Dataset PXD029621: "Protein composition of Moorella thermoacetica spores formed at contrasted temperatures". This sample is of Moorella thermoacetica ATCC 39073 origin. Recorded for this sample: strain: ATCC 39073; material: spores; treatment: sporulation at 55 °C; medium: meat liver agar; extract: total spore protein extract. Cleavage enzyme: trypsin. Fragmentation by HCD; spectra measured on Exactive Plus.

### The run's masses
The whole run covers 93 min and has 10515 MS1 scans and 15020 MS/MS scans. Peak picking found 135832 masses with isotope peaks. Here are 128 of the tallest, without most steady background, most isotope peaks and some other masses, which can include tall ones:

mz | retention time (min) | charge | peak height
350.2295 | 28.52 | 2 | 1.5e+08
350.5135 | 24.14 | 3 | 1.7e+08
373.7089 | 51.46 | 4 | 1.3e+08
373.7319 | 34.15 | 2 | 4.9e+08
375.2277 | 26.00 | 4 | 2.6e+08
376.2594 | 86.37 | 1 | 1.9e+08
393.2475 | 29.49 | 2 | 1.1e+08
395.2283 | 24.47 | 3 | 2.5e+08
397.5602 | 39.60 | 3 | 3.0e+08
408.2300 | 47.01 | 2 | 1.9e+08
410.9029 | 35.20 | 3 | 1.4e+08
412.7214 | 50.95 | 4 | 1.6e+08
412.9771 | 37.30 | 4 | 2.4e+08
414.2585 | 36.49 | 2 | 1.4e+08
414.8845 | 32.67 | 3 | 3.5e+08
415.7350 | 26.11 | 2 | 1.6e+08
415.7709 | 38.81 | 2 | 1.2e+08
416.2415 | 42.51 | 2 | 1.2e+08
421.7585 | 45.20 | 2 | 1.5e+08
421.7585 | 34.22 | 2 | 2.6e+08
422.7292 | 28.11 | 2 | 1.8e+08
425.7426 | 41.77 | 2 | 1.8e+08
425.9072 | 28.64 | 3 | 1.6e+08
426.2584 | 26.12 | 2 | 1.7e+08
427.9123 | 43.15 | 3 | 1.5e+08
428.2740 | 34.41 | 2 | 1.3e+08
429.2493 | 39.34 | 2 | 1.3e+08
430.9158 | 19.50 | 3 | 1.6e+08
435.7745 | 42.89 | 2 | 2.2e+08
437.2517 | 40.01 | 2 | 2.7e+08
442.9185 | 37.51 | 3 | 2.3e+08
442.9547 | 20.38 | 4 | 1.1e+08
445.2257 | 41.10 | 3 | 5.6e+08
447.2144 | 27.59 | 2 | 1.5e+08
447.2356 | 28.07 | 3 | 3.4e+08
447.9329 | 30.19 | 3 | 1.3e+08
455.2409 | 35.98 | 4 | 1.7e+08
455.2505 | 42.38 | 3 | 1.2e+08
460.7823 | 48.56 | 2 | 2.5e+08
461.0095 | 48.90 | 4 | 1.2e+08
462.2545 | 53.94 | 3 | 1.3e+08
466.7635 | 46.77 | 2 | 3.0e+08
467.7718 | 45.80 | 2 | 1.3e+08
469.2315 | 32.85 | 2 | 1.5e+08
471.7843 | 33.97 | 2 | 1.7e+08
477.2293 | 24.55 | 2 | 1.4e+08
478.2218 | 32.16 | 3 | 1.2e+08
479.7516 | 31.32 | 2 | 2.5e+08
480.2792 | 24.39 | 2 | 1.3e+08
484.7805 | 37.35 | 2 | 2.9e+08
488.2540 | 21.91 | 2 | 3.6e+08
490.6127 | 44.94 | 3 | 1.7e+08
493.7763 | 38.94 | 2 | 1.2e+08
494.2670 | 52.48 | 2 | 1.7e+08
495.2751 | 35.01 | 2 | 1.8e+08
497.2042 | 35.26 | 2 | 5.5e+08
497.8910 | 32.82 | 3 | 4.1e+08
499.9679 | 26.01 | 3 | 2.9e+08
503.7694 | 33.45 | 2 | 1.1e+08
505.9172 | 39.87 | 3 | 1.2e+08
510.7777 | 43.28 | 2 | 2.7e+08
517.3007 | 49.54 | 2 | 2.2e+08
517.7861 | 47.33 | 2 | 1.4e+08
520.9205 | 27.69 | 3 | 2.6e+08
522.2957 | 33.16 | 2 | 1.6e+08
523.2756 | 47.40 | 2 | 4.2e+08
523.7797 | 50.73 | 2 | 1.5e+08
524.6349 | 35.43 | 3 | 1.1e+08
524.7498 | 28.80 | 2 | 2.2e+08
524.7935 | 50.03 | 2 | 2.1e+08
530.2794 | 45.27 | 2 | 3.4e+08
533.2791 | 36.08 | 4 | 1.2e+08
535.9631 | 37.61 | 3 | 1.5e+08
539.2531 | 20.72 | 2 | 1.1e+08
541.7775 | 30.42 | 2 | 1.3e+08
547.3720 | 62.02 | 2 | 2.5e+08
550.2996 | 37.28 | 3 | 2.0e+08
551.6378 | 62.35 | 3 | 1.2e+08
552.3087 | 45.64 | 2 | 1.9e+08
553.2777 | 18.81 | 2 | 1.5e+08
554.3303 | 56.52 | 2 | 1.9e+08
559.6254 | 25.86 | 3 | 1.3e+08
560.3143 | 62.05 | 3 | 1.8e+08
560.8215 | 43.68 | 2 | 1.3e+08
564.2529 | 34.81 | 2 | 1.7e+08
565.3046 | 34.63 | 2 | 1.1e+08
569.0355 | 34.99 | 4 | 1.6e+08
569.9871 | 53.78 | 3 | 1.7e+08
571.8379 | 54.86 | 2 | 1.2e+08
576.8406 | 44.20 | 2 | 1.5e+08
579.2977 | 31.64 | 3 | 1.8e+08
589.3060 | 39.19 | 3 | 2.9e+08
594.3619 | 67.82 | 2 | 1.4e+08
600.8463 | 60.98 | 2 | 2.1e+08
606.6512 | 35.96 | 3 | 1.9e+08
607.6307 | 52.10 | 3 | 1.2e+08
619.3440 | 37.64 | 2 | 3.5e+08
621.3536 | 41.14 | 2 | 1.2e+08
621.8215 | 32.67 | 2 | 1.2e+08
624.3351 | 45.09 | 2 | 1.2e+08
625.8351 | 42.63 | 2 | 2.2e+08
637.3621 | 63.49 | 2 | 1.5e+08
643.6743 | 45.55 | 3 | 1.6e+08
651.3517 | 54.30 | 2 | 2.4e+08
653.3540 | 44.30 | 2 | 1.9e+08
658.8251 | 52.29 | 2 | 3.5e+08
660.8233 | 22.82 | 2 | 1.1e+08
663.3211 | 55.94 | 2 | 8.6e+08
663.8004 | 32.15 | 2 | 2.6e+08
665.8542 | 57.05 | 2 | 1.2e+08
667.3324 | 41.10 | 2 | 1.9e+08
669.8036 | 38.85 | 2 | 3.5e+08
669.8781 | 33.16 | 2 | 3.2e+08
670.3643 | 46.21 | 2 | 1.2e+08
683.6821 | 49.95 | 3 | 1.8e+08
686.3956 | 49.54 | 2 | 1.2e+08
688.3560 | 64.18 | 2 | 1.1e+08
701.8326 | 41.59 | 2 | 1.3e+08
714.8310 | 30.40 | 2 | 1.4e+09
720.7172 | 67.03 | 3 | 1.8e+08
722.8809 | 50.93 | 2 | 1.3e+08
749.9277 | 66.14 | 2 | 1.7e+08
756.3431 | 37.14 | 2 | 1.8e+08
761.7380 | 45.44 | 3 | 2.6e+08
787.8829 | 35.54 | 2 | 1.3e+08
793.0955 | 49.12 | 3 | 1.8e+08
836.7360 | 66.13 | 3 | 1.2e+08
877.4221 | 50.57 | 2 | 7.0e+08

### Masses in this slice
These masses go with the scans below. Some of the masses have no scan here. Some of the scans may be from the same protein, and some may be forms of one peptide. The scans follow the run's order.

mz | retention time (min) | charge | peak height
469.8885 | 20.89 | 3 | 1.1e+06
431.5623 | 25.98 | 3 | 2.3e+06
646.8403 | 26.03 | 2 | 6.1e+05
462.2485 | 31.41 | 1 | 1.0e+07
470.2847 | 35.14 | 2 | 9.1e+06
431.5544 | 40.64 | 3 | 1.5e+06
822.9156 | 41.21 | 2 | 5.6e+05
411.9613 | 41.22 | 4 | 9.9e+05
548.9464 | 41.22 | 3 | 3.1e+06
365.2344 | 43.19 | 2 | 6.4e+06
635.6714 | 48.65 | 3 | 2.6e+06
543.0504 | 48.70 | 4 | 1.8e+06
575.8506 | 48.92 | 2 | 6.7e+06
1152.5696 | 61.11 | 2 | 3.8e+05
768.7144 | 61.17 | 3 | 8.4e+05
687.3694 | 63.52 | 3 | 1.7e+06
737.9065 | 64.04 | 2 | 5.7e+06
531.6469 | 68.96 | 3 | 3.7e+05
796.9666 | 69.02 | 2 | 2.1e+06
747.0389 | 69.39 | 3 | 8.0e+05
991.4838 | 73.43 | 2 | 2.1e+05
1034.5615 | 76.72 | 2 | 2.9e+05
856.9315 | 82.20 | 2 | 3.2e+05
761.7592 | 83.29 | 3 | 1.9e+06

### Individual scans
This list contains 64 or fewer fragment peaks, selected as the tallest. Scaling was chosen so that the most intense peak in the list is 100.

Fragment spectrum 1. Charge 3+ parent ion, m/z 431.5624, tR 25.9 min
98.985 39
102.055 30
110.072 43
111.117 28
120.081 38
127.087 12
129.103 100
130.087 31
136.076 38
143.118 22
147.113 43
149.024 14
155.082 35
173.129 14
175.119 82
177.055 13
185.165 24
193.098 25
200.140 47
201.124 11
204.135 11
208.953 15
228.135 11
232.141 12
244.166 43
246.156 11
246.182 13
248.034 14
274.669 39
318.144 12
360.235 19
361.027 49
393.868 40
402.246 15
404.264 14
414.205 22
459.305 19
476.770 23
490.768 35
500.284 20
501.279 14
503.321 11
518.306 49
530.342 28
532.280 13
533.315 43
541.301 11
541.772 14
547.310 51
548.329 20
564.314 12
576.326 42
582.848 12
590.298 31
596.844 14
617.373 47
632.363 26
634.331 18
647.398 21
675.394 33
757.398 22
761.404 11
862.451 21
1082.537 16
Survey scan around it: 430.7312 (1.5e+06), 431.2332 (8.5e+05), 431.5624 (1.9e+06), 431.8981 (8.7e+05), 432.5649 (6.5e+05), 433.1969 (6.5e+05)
Fragment assignments: 147.113 y(1) +K, 246.182 y(2) +V, 503.321 y(4) +EK, 632.363 y(5) +E, 761.404 y(6) +E, 862.451 y(7) +T, 1082.537 y(9) +GY, 541.772 y(9)++, 590.298 y(10)++ +P, 393.868 y(10)+++, 532.280 b(5), 129.103 y(1)-H2O, 130.087 y(1)-NH3, 102.055 immonium E, 136.076 immonium Y
Candidate: IPGYTEEEKVK (almost certain, 99%)

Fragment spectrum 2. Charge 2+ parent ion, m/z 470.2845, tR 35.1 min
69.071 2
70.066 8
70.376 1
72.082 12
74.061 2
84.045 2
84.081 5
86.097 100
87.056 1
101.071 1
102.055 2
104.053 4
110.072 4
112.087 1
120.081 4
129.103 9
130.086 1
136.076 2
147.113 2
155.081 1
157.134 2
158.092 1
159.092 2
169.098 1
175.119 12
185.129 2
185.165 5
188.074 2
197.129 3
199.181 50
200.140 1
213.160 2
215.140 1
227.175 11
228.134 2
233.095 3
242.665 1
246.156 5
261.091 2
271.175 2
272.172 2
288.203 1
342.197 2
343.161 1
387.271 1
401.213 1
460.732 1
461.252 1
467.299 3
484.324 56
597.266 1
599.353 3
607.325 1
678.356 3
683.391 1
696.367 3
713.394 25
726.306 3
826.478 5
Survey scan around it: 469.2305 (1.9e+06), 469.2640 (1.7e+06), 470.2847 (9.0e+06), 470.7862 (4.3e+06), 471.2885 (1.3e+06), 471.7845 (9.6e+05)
Fragment assignments: 175.119 y(1) +R, 288.203 y(2) +I, 387.271 y(3) +V, 484.324 y(4) +P, 242.665 y(4)++, 599.353 y(5) +D, 713.394 y(6) +N, 826.478 y(7) +I, 227.175 b(2) +II, 158.092 y(1)-NH3, 271.175 y(2)-NH3, 467.299 y(4)-NH3, 696.367 y(6)-NH3, 199.181 a(2), 185.165 VI-CO internal, 197.129 PV internal, 200.140 IN-CO internal, 213.160 VI internal, 228.134 IN internal, 343.161 IND internal, 70.066 immonium P, 72.082 immonium V, 86.097 immonium L/I, 87.056 immonium N, 112.087 immonium R-NH3
Candidate: IINDPVIR (almost certain, 99%)

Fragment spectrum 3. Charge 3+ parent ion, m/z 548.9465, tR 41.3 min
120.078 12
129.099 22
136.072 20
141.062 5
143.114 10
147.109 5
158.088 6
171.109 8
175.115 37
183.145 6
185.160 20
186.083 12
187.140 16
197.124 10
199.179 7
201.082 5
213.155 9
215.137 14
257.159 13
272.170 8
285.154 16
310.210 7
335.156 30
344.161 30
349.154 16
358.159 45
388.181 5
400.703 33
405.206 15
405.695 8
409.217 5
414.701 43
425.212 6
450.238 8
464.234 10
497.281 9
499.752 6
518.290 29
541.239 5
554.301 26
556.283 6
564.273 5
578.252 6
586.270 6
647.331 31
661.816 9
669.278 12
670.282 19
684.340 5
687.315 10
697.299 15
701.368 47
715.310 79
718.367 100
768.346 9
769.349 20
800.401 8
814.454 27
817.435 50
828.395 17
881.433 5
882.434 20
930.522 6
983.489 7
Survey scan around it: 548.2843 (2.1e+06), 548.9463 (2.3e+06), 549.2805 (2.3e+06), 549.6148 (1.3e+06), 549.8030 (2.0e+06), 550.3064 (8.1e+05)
Fragment assignments: 405.206 y(3) +TER, 518.290 y(4) +L, 647.331 y(5) +E, 718.367 y(6) +A, 817.435 y(7) +V, 409.217 y(7)++, 930.522 y(8) +L, 578.252 b(4), 715.310 b(5) +H, 358.159 b(5)++, 828.395 b(6) +L, 414.701 b(6)++, 464.234 b(7)++ +V, 499.752 b(8)++ +A, 564.273 b(9)++ +E, 388.181 y(3)-NH3, 800.401 y(7)-NH3, 697.299 b(5)-H2O, 349.154 b(5)-H2O++, 405.695 b(6)-H2O++, 687.315 a(5), 215.137 LT internal, 586.270 YREH internal
Candidate: EYREHLVAELTER (highly likely, 90%)
Likely also present: GGAVIFGPQPR (2+), giving 272.170 y(2), 285.154 b(4), 497.281 y(4), 554.301 y(5), 701.368 y(6), 814.454 y(7)

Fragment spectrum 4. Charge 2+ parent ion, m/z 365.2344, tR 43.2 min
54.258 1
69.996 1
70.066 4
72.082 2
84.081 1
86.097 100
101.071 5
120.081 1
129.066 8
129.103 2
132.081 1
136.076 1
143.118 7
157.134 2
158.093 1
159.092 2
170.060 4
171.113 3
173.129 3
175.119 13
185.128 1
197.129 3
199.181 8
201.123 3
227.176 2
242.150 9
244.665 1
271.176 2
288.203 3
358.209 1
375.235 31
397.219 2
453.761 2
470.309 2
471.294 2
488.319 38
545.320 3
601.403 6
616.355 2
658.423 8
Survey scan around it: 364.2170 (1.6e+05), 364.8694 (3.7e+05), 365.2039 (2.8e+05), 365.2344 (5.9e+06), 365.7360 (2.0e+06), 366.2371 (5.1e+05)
Fragment assignments: 175.119 y(1) +R, 288.203 y(2) +I, 375.235 y(3) +S, 488.319 y(4) +L, 244.665 y(4)++, 601.403 y(5) +L, 658.423 y(6) +G, 129.066 b(2) +AG, 242.150 b(3) +L, 158.093 y(1)-NH3, 271.176 y(2)-NH3, 358.209 y(3)-NH3, 470.309 y(4)-H2O, 471.294 y(4)-NH3, 101.071 a(2), 143.118 GL-CO internal, 171.113 GL internal, 173.129 LS-CO internal, 199.181 LL-CO internal, 201.123 LS internal, 227.176 LL internal, 86.097 immonium L/I
Candidate: AGLLSIR (almost certain, 99%)

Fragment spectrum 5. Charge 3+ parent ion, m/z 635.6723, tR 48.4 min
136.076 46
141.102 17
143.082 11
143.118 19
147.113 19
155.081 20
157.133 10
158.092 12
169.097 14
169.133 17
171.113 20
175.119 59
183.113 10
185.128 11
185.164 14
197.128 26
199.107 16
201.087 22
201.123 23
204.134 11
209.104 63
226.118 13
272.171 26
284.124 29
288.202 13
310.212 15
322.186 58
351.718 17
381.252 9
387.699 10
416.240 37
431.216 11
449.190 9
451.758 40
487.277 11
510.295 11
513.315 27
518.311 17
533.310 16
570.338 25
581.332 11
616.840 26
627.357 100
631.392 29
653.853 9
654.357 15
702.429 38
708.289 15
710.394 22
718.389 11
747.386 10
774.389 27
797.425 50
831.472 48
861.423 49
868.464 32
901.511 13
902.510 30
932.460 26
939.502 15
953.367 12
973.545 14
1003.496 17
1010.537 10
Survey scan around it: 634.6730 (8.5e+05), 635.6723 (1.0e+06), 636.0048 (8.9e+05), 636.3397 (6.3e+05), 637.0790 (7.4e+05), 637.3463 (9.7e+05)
Fragment assignments: 175.119 y(1) +R, 288.202 y(2) +I, 513.315 y(4) +PQ, 570.338 y(5) +G, 627.357 y(6) +G, 774.389 y(7) +M[+15.9949], 387.699 y(7)++, 861.423 y(8) +S, 431.216 y(8)++, 932.460 y(9) +A, 1003.496 y(10) +A, 209.104 b(2) +AH, 322.186 b(3) +I, 518.311 b(5) +PV, 631.392 b(6) +L, 702.429 b(7) +A, 351.718 b(7)++, 831.472 b(8) +E, 416.240 b(8)++, 902.510 b(9) +A, 451.758 b(9)++, 973.545 b(10) +A, 487.277 b(10)++, 158.092 y(1)-NH3, 710.394 y(7)-CH4SO, 797.425 y(8)-CH4SO, 868.464 y(9)-CH4SO, 939.502 y(10)-CH4SO, 1010.537 y(11)-CH4SO, 143.082 AA internal, 155.081 GP internal, 157.133 LA-CO internal, 169.133 PV-CO internal, 185.128 LA internal, 197.128 PV internal, 201.087 AE internal, 226.118 PQ internal, 310.212 IPV internal, 381.252 PVLA internal, 510.295 PVLAE internal, 581.332 PVLAEA internal
Candidate: AHIPVLAEAAASM[+15.9949]GGPQIR (almost certain, 99%)

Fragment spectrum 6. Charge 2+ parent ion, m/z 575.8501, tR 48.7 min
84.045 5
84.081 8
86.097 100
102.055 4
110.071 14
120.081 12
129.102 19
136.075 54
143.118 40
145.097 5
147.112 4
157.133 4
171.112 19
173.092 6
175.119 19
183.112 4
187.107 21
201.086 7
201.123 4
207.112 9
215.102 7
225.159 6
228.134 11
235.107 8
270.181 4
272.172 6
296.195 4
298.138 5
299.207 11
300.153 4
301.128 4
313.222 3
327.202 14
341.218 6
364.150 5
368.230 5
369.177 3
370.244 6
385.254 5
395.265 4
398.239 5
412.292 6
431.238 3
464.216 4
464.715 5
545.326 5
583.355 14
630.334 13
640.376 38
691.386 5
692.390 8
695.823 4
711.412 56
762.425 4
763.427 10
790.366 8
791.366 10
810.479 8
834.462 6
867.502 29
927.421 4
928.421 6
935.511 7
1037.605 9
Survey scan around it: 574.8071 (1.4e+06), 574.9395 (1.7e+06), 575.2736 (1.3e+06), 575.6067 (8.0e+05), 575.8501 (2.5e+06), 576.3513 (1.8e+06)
Fragment assignments: 175.119 y(1) +R, 385.254 y(3) +PL, 583.355 y(5) +PT, 640.376 y(6) +G, 711.412 y(7) +A, 810.479 y(8) +V, 867.502 y(9) +G, 1037.605 y(11) +GL, 171.112 b(2) +IG, 341.218 b(4) +LG, 368.230 y(3)-NH3, 143.118 a(2), 313.222 a(4), 228.134 GLG internal, 270.181 LGV internal, 327.202 GLGV internal, 86.097 immonium L/I
Candidate: IGLGVAGPTPLR (almost certain, 99%)

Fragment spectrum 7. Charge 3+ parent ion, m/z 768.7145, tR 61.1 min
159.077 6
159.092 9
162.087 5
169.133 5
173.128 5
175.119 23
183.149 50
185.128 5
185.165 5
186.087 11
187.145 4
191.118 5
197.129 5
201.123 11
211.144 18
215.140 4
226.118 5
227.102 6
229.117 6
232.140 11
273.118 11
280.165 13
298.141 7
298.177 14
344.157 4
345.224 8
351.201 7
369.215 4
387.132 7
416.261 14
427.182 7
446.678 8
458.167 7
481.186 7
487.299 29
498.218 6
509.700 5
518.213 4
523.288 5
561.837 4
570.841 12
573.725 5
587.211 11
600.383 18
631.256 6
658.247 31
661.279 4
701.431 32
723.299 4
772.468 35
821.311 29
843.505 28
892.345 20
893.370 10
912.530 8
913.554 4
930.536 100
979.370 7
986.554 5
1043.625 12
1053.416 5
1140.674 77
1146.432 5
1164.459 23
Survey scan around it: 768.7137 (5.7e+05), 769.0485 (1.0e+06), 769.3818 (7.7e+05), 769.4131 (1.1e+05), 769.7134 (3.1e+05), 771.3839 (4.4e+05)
Fragment assignments: 175.119 y(1) +R, 232.140 y(2) +G, 345.224 y(3) +I, 416.261 y(4) +A, 487.299 y(5) +A, 600.383 y(6) +I, 701.431 y(7) +T, 772.468 y(8) +A, 843.505 y(9) +A, 930.536 y(10) +S, 1043.625 y(11) +I, 1140.674 y(12) +P, 570.841 y(12)++, 387.132 b(3) +C[+57.0215]PE, 458.167 b(4) +A, 587.211 b(5) +E, 658.247 b(6) +A, 821.311 b(7) +Y, 892.345 b(8) +A, 1164.459 b(11) +SGQ, 912.530 y(10)-H2O, 561.837 y(12)-H2O++, 159.077 AS internal, 173.128 IS-CO internal, 183.149 PI-CO internal, 185.128 IA internal, 186.087 GQ internal, 187.145 TI-CO internal, 197.129 TI-H2O internal, 201.123 IS internal, 211.144 PI internal, 215.140 TI internal, 226.118 QP internal, 227.102 PE internal, 273.118 SGQ internal, 280.165 PIS-H2O internal, 298.141 PEA internal, 298.177 PIS internal, 344.157 ASGQ internal, 369.215 PISA internal, 427.182 PEAE internal, 498.218 PEAEA internal, 661.279 PEAEAY internal
Candidate: C[+57.0215]PEAEAYASGQPISAATIAAIGR (almost certain, 99%)

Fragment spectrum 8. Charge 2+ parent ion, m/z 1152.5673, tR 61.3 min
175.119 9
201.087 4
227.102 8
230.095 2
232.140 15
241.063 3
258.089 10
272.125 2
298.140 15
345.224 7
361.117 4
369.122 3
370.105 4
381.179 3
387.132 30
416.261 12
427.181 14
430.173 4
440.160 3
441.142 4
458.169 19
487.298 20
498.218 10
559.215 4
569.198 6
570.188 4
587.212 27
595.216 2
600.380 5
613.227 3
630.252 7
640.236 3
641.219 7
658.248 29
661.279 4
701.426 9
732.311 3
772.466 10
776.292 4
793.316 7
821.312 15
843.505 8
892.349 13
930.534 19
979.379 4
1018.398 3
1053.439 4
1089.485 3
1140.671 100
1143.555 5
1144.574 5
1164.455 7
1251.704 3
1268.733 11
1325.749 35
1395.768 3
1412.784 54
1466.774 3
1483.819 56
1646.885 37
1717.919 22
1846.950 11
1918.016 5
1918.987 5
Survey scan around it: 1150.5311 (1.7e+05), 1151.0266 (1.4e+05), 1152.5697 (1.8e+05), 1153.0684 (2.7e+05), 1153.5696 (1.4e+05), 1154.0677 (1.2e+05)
The same neutral mass as scan 7, at another charge and at about the same time. Recurring here: scan 7's y(4), y(5), y(6), y(7), y(8), y(9), y(10) and y(12).
Fragment assignments: 175.119 y(1) +R, 232.140 y(2) +G, 345.224 y(3) +I, 416.261 y(4) +A, 487.298 y(5) +A, 600.380 y(6) +I, 701.426 y(7) +T, 772.466 y(8) +A, 843.505 y(9) +A, 930.534 y(10) +S, 1140.671 y(12) +PI, 1268.733 y(13) +Q, 1325.749 y(14) +G, 1412.784 y(15) +S, 1483.819 y(16) +A, 1646.885 y(17) +Y, 1717.919 y(18) +A, 1846.950 y(19) +E, 258.089 b(2) +C[+57.0215]P, 387.132 b(3) +E, 458.169 b(4) +A, 587.212 b(5) +E, 658.248 b(6) +A, 821.312 b(7) +Y, 892.349 b(8) +A, 979.379 b(9) +S, 1164.455 b(11) +GQ, 1251.704 y(13)-NH3, 1395.768 y(15)-NH3, 369.122 b(3)-H2O, 440.160 b(4)-H2O, 569.198 b(5)-H2O, 640.236 b(6)-H2O, 1018.398 b(10)-H2O, 230.095 a(2), 430.173 a(4), 559.215 a(5), 630.252 a(6), 793.316 a(7), 1143.555 precursor-H2O++, 201.087 EA internal, 227.102 PE internal, 272.125 AEA internal, 298.140 PEA internal, 427.181 PEAE internal, 498.218 PEAEA internal, 661.279 PEAEAY internal
Candidate: C[+57.0215]PEAEAYASGQPISAATIAAIGR (almost certain, 99%)

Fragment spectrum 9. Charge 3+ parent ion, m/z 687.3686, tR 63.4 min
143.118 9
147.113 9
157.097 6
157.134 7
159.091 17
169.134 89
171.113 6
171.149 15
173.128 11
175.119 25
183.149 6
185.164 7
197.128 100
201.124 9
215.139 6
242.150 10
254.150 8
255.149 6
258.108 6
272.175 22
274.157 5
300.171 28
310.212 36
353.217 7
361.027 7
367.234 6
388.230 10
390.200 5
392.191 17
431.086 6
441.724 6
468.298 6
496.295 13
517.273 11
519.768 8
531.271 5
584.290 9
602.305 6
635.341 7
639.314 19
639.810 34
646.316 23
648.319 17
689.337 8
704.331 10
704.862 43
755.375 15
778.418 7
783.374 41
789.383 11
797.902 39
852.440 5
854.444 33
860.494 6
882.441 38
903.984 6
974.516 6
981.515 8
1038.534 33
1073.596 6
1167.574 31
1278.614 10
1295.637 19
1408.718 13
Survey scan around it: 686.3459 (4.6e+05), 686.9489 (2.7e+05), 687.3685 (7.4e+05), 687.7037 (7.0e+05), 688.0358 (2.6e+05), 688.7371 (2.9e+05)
Fragment assignments: 175.119 y(1) +R, 388.230 y(4) +AAA, 517.273 y(5) +E, 646.316 y(6) +E, 783.374 y(7) +H, 392.191 y(7)++, 882.441 y(8) +V, 441.724 y(8)++, 981.515 y(9) +V, 1038.534 y(10) +G, 519.768 y(10)++, 1167.574 y(11) +E, 584.290 y(11)++, 1295.637 y(12) +Q, 648.319 y(12)++, 1408.718 y(13) +L, 704.862 y(13)++, 797.902 y(14)++ +W, 854.444 y(15)++ +I, 903.984 y(16)++ +V, 635.341 y(17)+++ +P, 157.097 b(2) +GV, 254.150 b(3) +P, 353.217 b(4) +V, 1278.614 y(12)-NH3, 639.314 y(12)-H2O++, 639.810 y(12)-NH3++, 789.383 y(14)-NH3++, 169.134 VP-CO internal, 197.128 VP internal, 242.150 LQ internal, 258.108 QE internal, 272.175 IW-CO internal, 300.171 IW internal, 310.212 PVI internal, 496.295 PVIW internal, 159.091 immonium W
Candidate: GVPVIWLQEGVVHEEAAAR (almost certain, 99%)

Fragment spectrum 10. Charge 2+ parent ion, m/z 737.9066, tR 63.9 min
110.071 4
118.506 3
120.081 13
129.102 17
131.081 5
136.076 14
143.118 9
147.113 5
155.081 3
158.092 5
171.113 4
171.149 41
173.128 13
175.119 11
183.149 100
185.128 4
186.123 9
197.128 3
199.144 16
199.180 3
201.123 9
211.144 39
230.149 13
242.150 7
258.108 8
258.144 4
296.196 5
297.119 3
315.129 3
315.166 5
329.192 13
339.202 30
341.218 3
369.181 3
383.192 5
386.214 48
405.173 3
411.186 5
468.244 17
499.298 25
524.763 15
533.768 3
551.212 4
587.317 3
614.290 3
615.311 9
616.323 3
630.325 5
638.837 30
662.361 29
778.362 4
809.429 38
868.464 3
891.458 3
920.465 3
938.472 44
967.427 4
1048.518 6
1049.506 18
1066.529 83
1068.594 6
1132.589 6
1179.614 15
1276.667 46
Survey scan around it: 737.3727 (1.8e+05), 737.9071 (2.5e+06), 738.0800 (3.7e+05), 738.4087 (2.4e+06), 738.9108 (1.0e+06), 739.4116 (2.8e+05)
Fragment assignments: 175.119 y(1) +R, 329.192 y(3) +PG, 386.214 y(4) +G, 499.298 y(5) +L, 662.361 y(6) +Y, 809.429 y(7) +F, 938.472 y(8) +E, 1066.529 y(9) +Q, 533.768 y(9)++, 1179.614 y(10) +I, 1276.667 y(11) +P, 638.837 y(11)++, 199.144 b(2) +VV, 296.196 b(3) +P, 158.092 y(1)-NH3, 920.465 y(8)-H2O, 1048.518 y(9)-H2O, 1049.506 y(9)-NH3, 524.763 y(9)-H2O++, 630.325 y(11)-NH3++, 171.149 a(2), 143.118 LG-CO internal, 155.081 GP internal, 171.113 LG internal, 183.149 PI-CO internal, 197.128 VP internal, 211.144 PI internal, 242.150 IQ internal, 258.108 QE internal, 339.202 PIQ internal, 405.173 QEF internal, 468.244 PIQE internal, 615.311 PIQEF internal, 120.081 immonium F, 136.076 immonium Y
Candidate: VVPIQEFYLGPGR (almost certain, 99%)

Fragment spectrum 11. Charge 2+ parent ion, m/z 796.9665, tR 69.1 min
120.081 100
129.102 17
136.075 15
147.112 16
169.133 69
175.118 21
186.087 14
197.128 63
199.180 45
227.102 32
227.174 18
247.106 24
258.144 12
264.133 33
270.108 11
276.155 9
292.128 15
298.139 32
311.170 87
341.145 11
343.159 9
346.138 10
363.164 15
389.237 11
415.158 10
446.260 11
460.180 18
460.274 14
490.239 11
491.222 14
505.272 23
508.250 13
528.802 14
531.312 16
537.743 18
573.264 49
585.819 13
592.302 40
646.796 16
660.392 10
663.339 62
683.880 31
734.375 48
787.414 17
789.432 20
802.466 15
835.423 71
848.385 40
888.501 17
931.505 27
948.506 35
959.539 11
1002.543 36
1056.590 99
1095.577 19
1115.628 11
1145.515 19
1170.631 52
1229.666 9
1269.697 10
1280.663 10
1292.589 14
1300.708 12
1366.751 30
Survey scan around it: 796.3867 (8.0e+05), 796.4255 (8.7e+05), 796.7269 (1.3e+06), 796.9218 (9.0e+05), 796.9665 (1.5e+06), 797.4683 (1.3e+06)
Fragment assignments: 147.112 y(1) +K, 276.155 y(2) +E, 446.260 y(4) +LG, 660.392 y(6) +TI, 789.432 y(7) +E, 888.501 y(8) +V, 959.539 y(9) +A, 1056.590 y(10) +P, 528.802 y(10)++, 1170.631 y(11) +N, 585.819 y(11)++, 1269.697 y(12) +V, 1366.751 y(13) +P, 683.880 y(13)++, 227.174 b(2) +II, 129.102 y(1)-H2O, 258.144 y(2)-H2O, 199.180 a(2), 311.170 PVN internal
Candidate: IIPVNPAVETILGEK (almost certain, 98%)
Likely also present: QHLEPGDAPEAFFLTAASSATAR (3+), giving 175.118 y(1), 505.272 y(5), 508.250 b(4), 592.302 y(6), 663.339 y(7), 734.375 y(8), 835.423 y(9), 848.385 b(8), 948.506 y(10), 1095.577 y(11), 1145.515 b(11), 1292.589 b(12)

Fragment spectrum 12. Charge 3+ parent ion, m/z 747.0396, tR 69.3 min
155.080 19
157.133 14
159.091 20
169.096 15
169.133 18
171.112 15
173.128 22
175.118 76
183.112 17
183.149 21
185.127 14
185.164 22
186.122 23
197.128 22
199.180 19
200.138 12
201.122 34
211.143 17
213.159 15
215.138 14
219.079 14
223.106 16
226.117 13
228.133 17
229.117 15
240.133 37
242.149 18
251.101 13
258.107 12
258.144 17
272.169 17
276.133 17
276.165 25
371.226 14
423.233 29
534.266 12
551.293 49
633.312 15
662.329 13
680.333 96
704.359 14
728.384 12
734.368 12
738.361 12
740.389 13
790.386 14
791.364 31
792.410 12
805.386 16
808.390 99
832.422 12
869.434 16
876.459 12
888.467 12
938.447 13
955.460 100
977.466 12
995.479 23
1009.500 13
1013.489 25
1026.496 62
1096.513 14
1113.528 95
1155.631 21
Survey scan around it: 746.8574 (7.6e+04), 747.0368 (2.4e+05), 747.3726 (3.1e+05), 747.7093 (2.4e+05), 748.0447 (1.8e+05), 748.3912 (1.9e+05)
Fragment assignments: 175.118 y(1) +R, 276.165 y(2) +T, 423.233 y(3) +F, 551.293 y(4) +Q, 680.333 y(5) +E, 808.390 y(6) +Q, 955.460 y(7) +F, 1026.496 y(8) +A, 1113.528 y(9) +S, 258.144 b(2) +EK, 371.226 b(3) +I, 869.434 b(7), 1013.489 b(9) +GS, 534.266 y(4)-NH3, 662.329 y(5)-H2O, 790.386 y(6)-H2O, 791.364 y(6)-NH3, 240.133 b(2)-H2O, 704.359 b(6)-H2O, 995.479 b(9)-H2O, 173.128 SI-CO internal, 183.112 SI-H2O internal, 197.128 IT-H2O internal, 201.122 SI internal, 215.138 IT internal, 223.106 SY-CO internal, 251.101 SY internal, 258.107 QE internal, 276.133 FQ internal
Candidate: EKITSYFGSISAFQEQFTR (almost certain, 99%)

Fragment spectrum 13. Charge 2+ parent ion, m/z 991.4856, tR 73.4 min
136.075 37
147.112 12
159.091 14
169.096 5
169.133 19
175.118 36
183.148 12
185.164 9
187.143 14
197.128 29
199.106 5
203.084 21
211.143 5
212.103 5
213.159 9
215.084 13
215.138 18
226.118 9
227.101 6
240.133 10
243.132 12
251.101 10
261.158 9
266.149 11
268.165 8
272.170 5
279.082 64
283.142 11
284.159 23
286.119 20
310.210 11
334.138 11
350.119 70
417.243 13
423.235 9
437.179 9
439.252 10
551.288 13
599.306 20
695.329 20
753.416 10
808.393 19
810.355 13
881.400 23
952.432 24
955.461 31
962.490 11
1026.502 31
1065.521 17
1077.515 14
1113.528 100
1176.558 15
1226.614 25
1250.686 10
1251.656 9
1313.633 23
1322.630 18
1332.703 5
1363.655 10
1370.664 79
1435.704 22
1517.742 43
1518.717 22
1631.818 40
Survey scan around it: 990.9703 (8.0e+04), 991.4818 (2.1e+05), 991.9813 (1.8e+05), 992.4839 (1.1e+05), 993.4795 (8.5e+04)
Compared with scan 12, the neutral mass is about 257.14 Da lighter. Shared peaks include scan 12's y(1), y(3), y(4), y(6), y(7), y(8) and y(9).
Fragment assignments: 175.118 y(1) +R, 423.235 y(3) +FT, 551.288 y(4) +Q, 808.393 y(6) +QE, 955.461 y(7) +F, 1026.502 y(8) +A, 1113.528 y(9) +S, 1226.614 y(10) +I, 1313.633 y(11) +S, 1370.664 y(12) +G, 1517.742 y(13) +F, 215.138 b(2) +IT, 197.128 b(2)-H2O, 284.159 b(3)-H2O, 187.143 a(2), 251.101 SY internal, 136.075 immonium Y
Candidate: ITSYFGSISAFQEQFTR (almost certain, 99%)
Likely also present: M[+15.9949]MAPVLEQLAADYDGNVK (2+), giving 147.112 y(1), 279.082 b(2), 350.119 b(3), 417.243 y(4), 695.329 y(6), 881.400 y(8), 952.432 y(9), 1065.521 y(10), 1435.704 y(13), 1631.818 y(15)

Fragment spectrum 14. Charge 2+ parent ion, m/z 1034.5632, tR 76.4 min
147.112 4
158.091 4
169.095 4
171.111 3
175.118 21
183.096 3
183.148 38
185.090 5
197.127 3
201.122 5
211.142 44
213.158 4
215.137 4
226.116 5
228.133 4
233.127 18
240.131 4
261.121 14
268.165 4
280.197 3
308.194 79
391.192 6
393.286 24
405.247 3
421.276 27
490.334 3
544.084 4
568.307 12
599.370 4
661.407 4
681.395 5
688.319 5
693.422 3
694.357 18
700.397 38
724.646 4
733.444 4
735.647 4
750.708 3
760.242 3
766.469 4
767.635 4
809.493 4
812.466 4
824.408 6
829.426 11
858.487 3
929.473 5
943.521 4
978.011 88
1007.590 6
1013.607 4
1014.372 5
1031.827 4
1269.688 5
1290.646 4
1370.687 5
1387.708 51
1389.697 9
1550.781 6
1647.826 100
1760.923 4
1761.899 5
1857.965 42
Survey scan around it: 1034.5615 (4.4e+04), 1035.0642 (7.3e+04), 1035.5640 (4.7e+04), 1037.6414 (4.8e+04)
Fragment assignments: 175.118 y(1) +R, 391.192 y(3) +SE, 700.397 y(6) +PVI, 829.426 y(7) +E, 1290.646 y(11), 1387.708 y(12) +P, 694.357 y(12)++, 1550.781 y(13) +Y, 1647.826 y(14) +P, 824.408 y(14)++, 1760.923 y(15) +L, 1857.965 y(16) +P, 929.473 y(16)++, 978.011 y(17)++ +P, 211.142 b(2) +LP, 308.194 b(3) +P, 421.276 b(4) +L, 681.395 b(6) +PY, 158.091 y(1)-NH3, 1370.687 y(12)-NH3, 183.148 a(2), 280.197 a(3), 393.286 a(4), 197.127 PV internal, 201.122 IS internal, 213.158 VI internal, 233.127 PY-CO internal, 261.121 PY internal, 405.247 PPLP internal, 568.307 PPLPY internal
Candidate: LPPLPYPYNALEPVISER (almost certain, 99%)

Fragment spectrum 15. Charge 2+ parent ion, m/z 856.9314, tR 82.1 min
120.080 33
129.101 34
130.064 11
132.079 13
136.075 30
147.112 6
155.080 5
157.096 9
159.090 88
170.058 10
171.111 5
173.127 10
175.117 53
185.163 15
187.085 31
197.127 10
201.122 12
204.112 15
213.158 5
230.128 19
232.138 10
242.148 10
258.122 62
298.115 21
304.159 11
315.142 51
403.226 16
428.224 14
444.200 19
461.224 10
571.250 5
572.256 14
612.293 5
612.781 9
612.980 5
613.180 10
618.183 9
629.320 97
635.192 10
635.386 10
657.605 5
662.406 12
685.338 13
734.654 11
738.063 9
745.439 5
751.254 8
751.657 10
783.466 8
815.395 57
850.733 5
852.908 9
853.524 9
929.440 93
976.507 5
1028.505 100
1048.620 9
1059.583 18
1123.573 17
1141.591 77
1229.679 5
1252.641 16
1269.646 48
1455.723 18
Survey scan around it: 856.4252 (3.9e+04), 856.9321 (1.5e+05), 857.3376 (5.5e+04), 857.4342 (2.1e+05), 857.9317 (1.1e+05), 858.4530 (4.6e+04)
Fragment assignments: 175.117 y(1) +R, 304.159 y(2) +E, 403.226 y(3) +V, 629.320 y(5) +PE, 815.395 y(6) +W, 929.440 y(7) +N, 1028.505 y(8) +V, 1141.591 y(9) +L, 1269.646 y(10) +Q, 1455.723 y(11) +W, 258.122 b(2) +AW, 444.200 b(3) +W, 572.256 b(4) +Q, 685.338 b(5) +L, 612.293 y(5)-NH3, 1123.573 y(9)-H2O, 230.128 a(2), 185.163 LV-CO internal, 213.158 LV internal, 242.148 QL internal, 315.142 WQ internal, 428.224 WQL internal, 159.090 immonium W
Candidate: AWWQLVNWPEVER (almost certain, 99%)

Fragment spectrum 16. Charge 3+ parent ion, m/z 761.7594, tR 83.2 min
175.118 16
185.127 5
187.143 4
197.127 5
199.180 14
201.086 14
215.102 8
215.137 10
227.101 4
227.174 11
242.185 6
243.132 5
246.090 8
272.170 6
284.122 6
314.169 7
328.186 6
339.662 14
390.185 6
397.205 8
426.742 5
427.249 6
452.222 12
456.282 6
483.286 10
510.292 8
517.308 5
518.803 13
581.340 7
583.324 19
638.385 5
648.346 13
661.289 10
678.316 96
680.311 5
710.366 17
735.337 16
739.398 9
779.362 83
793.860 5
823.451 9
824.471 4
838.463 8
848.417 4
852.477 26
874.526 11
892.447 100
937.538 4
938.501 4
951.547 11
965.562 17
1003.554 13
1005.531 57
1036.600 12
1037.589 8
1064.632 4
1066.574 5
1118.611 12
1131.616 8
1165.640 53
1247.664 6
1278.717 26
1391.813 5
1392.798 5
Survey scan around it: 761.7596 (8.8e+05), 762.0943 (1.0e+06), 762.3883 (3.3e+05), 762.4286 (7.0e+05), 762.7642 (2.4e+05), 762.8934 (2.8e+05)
Fragment assignments: 175.118 y(1) +R, 452.222 y(3) +NY, 678.316 y(5) +PE, 339.662 y(5)++, 779.362 y(6) +T, 390.185 y(6)++, 892.447 y(7) +I, 1005.531 y(8) +I, 1118.611 y(9) +I, 1247.664 y(10) +E, 215.102 b(2) +VD, 328.186 b(3) +L, 456.282 b(4) +K, 739.398 b(7) +PGE, 852.477 b(8) +L, 426.742 b(8)++, 965.562 b(9) +L, 483.286 b(9)++, 1036.600 b(10) +A, 518.803 b(10)++, 1165.640 b(11) +E, 583.324 b(11)++, 1278.717 b(12) +I, 1391.813 b(13) +I, 661.289 y(5)-NH3, 510.292 b(10)-NH3++, 185.127 LA internal, 187.143 IT-CO internal, 197.127 IT-H2O internal, 199.180 LL-CO internal, 201.086 AE internal, 215.137 IT internal, 227.101 PE internal, 227.174 LL internal, 242.185 LK internal, 243.132 EL internal, 284.122 PGE internal, 314.169 LAE internal, 397.205 PGEL internal
Candidate: VDLKPGELLAEIIITPENYR (almost certain, 99%)

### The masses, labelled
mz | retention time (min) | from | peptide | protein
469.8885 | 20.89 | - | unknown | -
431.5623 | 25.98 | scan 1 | IPGYTEEEKVK | lon
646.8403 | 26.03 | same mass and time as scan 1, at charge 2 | IPGYTEEEKVK | lon
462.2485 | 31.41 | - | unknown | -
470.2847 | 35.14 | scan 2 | IINDPVIR | Xanthine dehydrogenase, FAD binding subunit (Q2RH32)
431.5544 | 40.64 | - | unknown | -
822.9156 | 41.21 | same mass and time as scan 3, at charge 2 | EYREHLVAELTER | Xanthine dehydrogenase, FAD binding subunit (Q2RH32)
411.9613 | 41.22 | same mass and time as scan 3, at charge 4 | EYREHLVAELTER | Xanthine dehydrogenase, FAD binding subunit (Q2RH32)
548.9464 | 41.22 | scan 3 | EYREHLVAELTER | Xanthine dehydrogenase, FAD binding subunit (Q2RH32)
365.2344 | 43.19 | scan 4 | AGLLSIR | Xanthine dehydrogenase, FAD binding subunit (Q2RH32)
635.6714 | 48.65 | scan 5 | AHIPVLAEAAASM[+15.9949]GGPQIR | Xanthine dehydrogenase, FAD binding subunit (Q2RH32)
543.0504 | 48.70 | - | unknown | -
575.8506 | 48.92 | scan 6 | IGLGVAGPTPLR | Xanthine dehydrogenase, FAD binding subunit (Q2RH32)
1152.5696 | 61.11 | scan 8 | C[+57.0215]PEAEAYASGQPISAATIAAIGR | Xanthine dehydrogenase, FAD binding subunit (Q2RH32)
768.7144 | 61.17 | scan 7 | C[+57.0215]PEAEAYASGQPISAATIAAIGR | Xanthine dehydrogenase, FAD binding subunit (Q2RH32)
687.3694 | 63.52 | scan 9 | GVPVIWLQEGVVHEEAAAR | CoA-binding protein (Q2RFT6)
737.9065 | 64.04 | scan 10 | VVPIQEFYLGPGR | Xanthine dehydrogenase, FAD binding subunit (Q2RH32)
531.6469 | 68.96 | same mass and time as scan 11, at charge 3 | IIPVNPAVETILGEK | CoA-binding protein (Q2RFT6)
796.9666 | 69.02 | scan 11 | IIPVNPAVETILGEK | CoA-binding protein (Q2RFT6)
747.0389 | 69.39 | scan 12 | EKITSYFGSISAFQEQFTR | Superoxide dismutase (Q2RH73)
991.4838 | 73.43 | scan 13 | ITSYFGSISAFQEQFTR | Superoxide dismutase (Q2RH73)
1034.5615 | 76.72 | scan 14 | LPPLPYPYNALEPVISER | Superoxide dismutase (Q2RH73)
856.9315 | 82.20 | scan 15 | AWWQLVNWPEVER | Superoxide dismutase (Q2RH73)
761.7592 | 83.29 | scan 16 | VDLKPGELLAEIIITPENYR | Xanthine dehydrogenase, FAD binding subunit (Q2RH32)

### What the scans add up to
- Scans 2, 3, 4, 5, 6, 7, 8, 10 and 16: 8 peptides of Xanthine dehydrogenase, FAD binding subunit (Moth_1959, Q2RH32). These scans cover residues 47-53, 80-106, 145-177, 216-250 and 267-279 of its 294 residues.
- Scans 9 and 11: 2 peptides of CoA-binding protein (Moth_2421, Q2RFT6). These scans cover residues 36-50 and 87-105 of its 130 residues.
- Scans 12, 13, 14 and 15: 4 peptides of Superoxide dismutase (Moth_1916, Q2RH73). These scans cover residues 20-37, 111-129 and 194-206 of its 226 residues.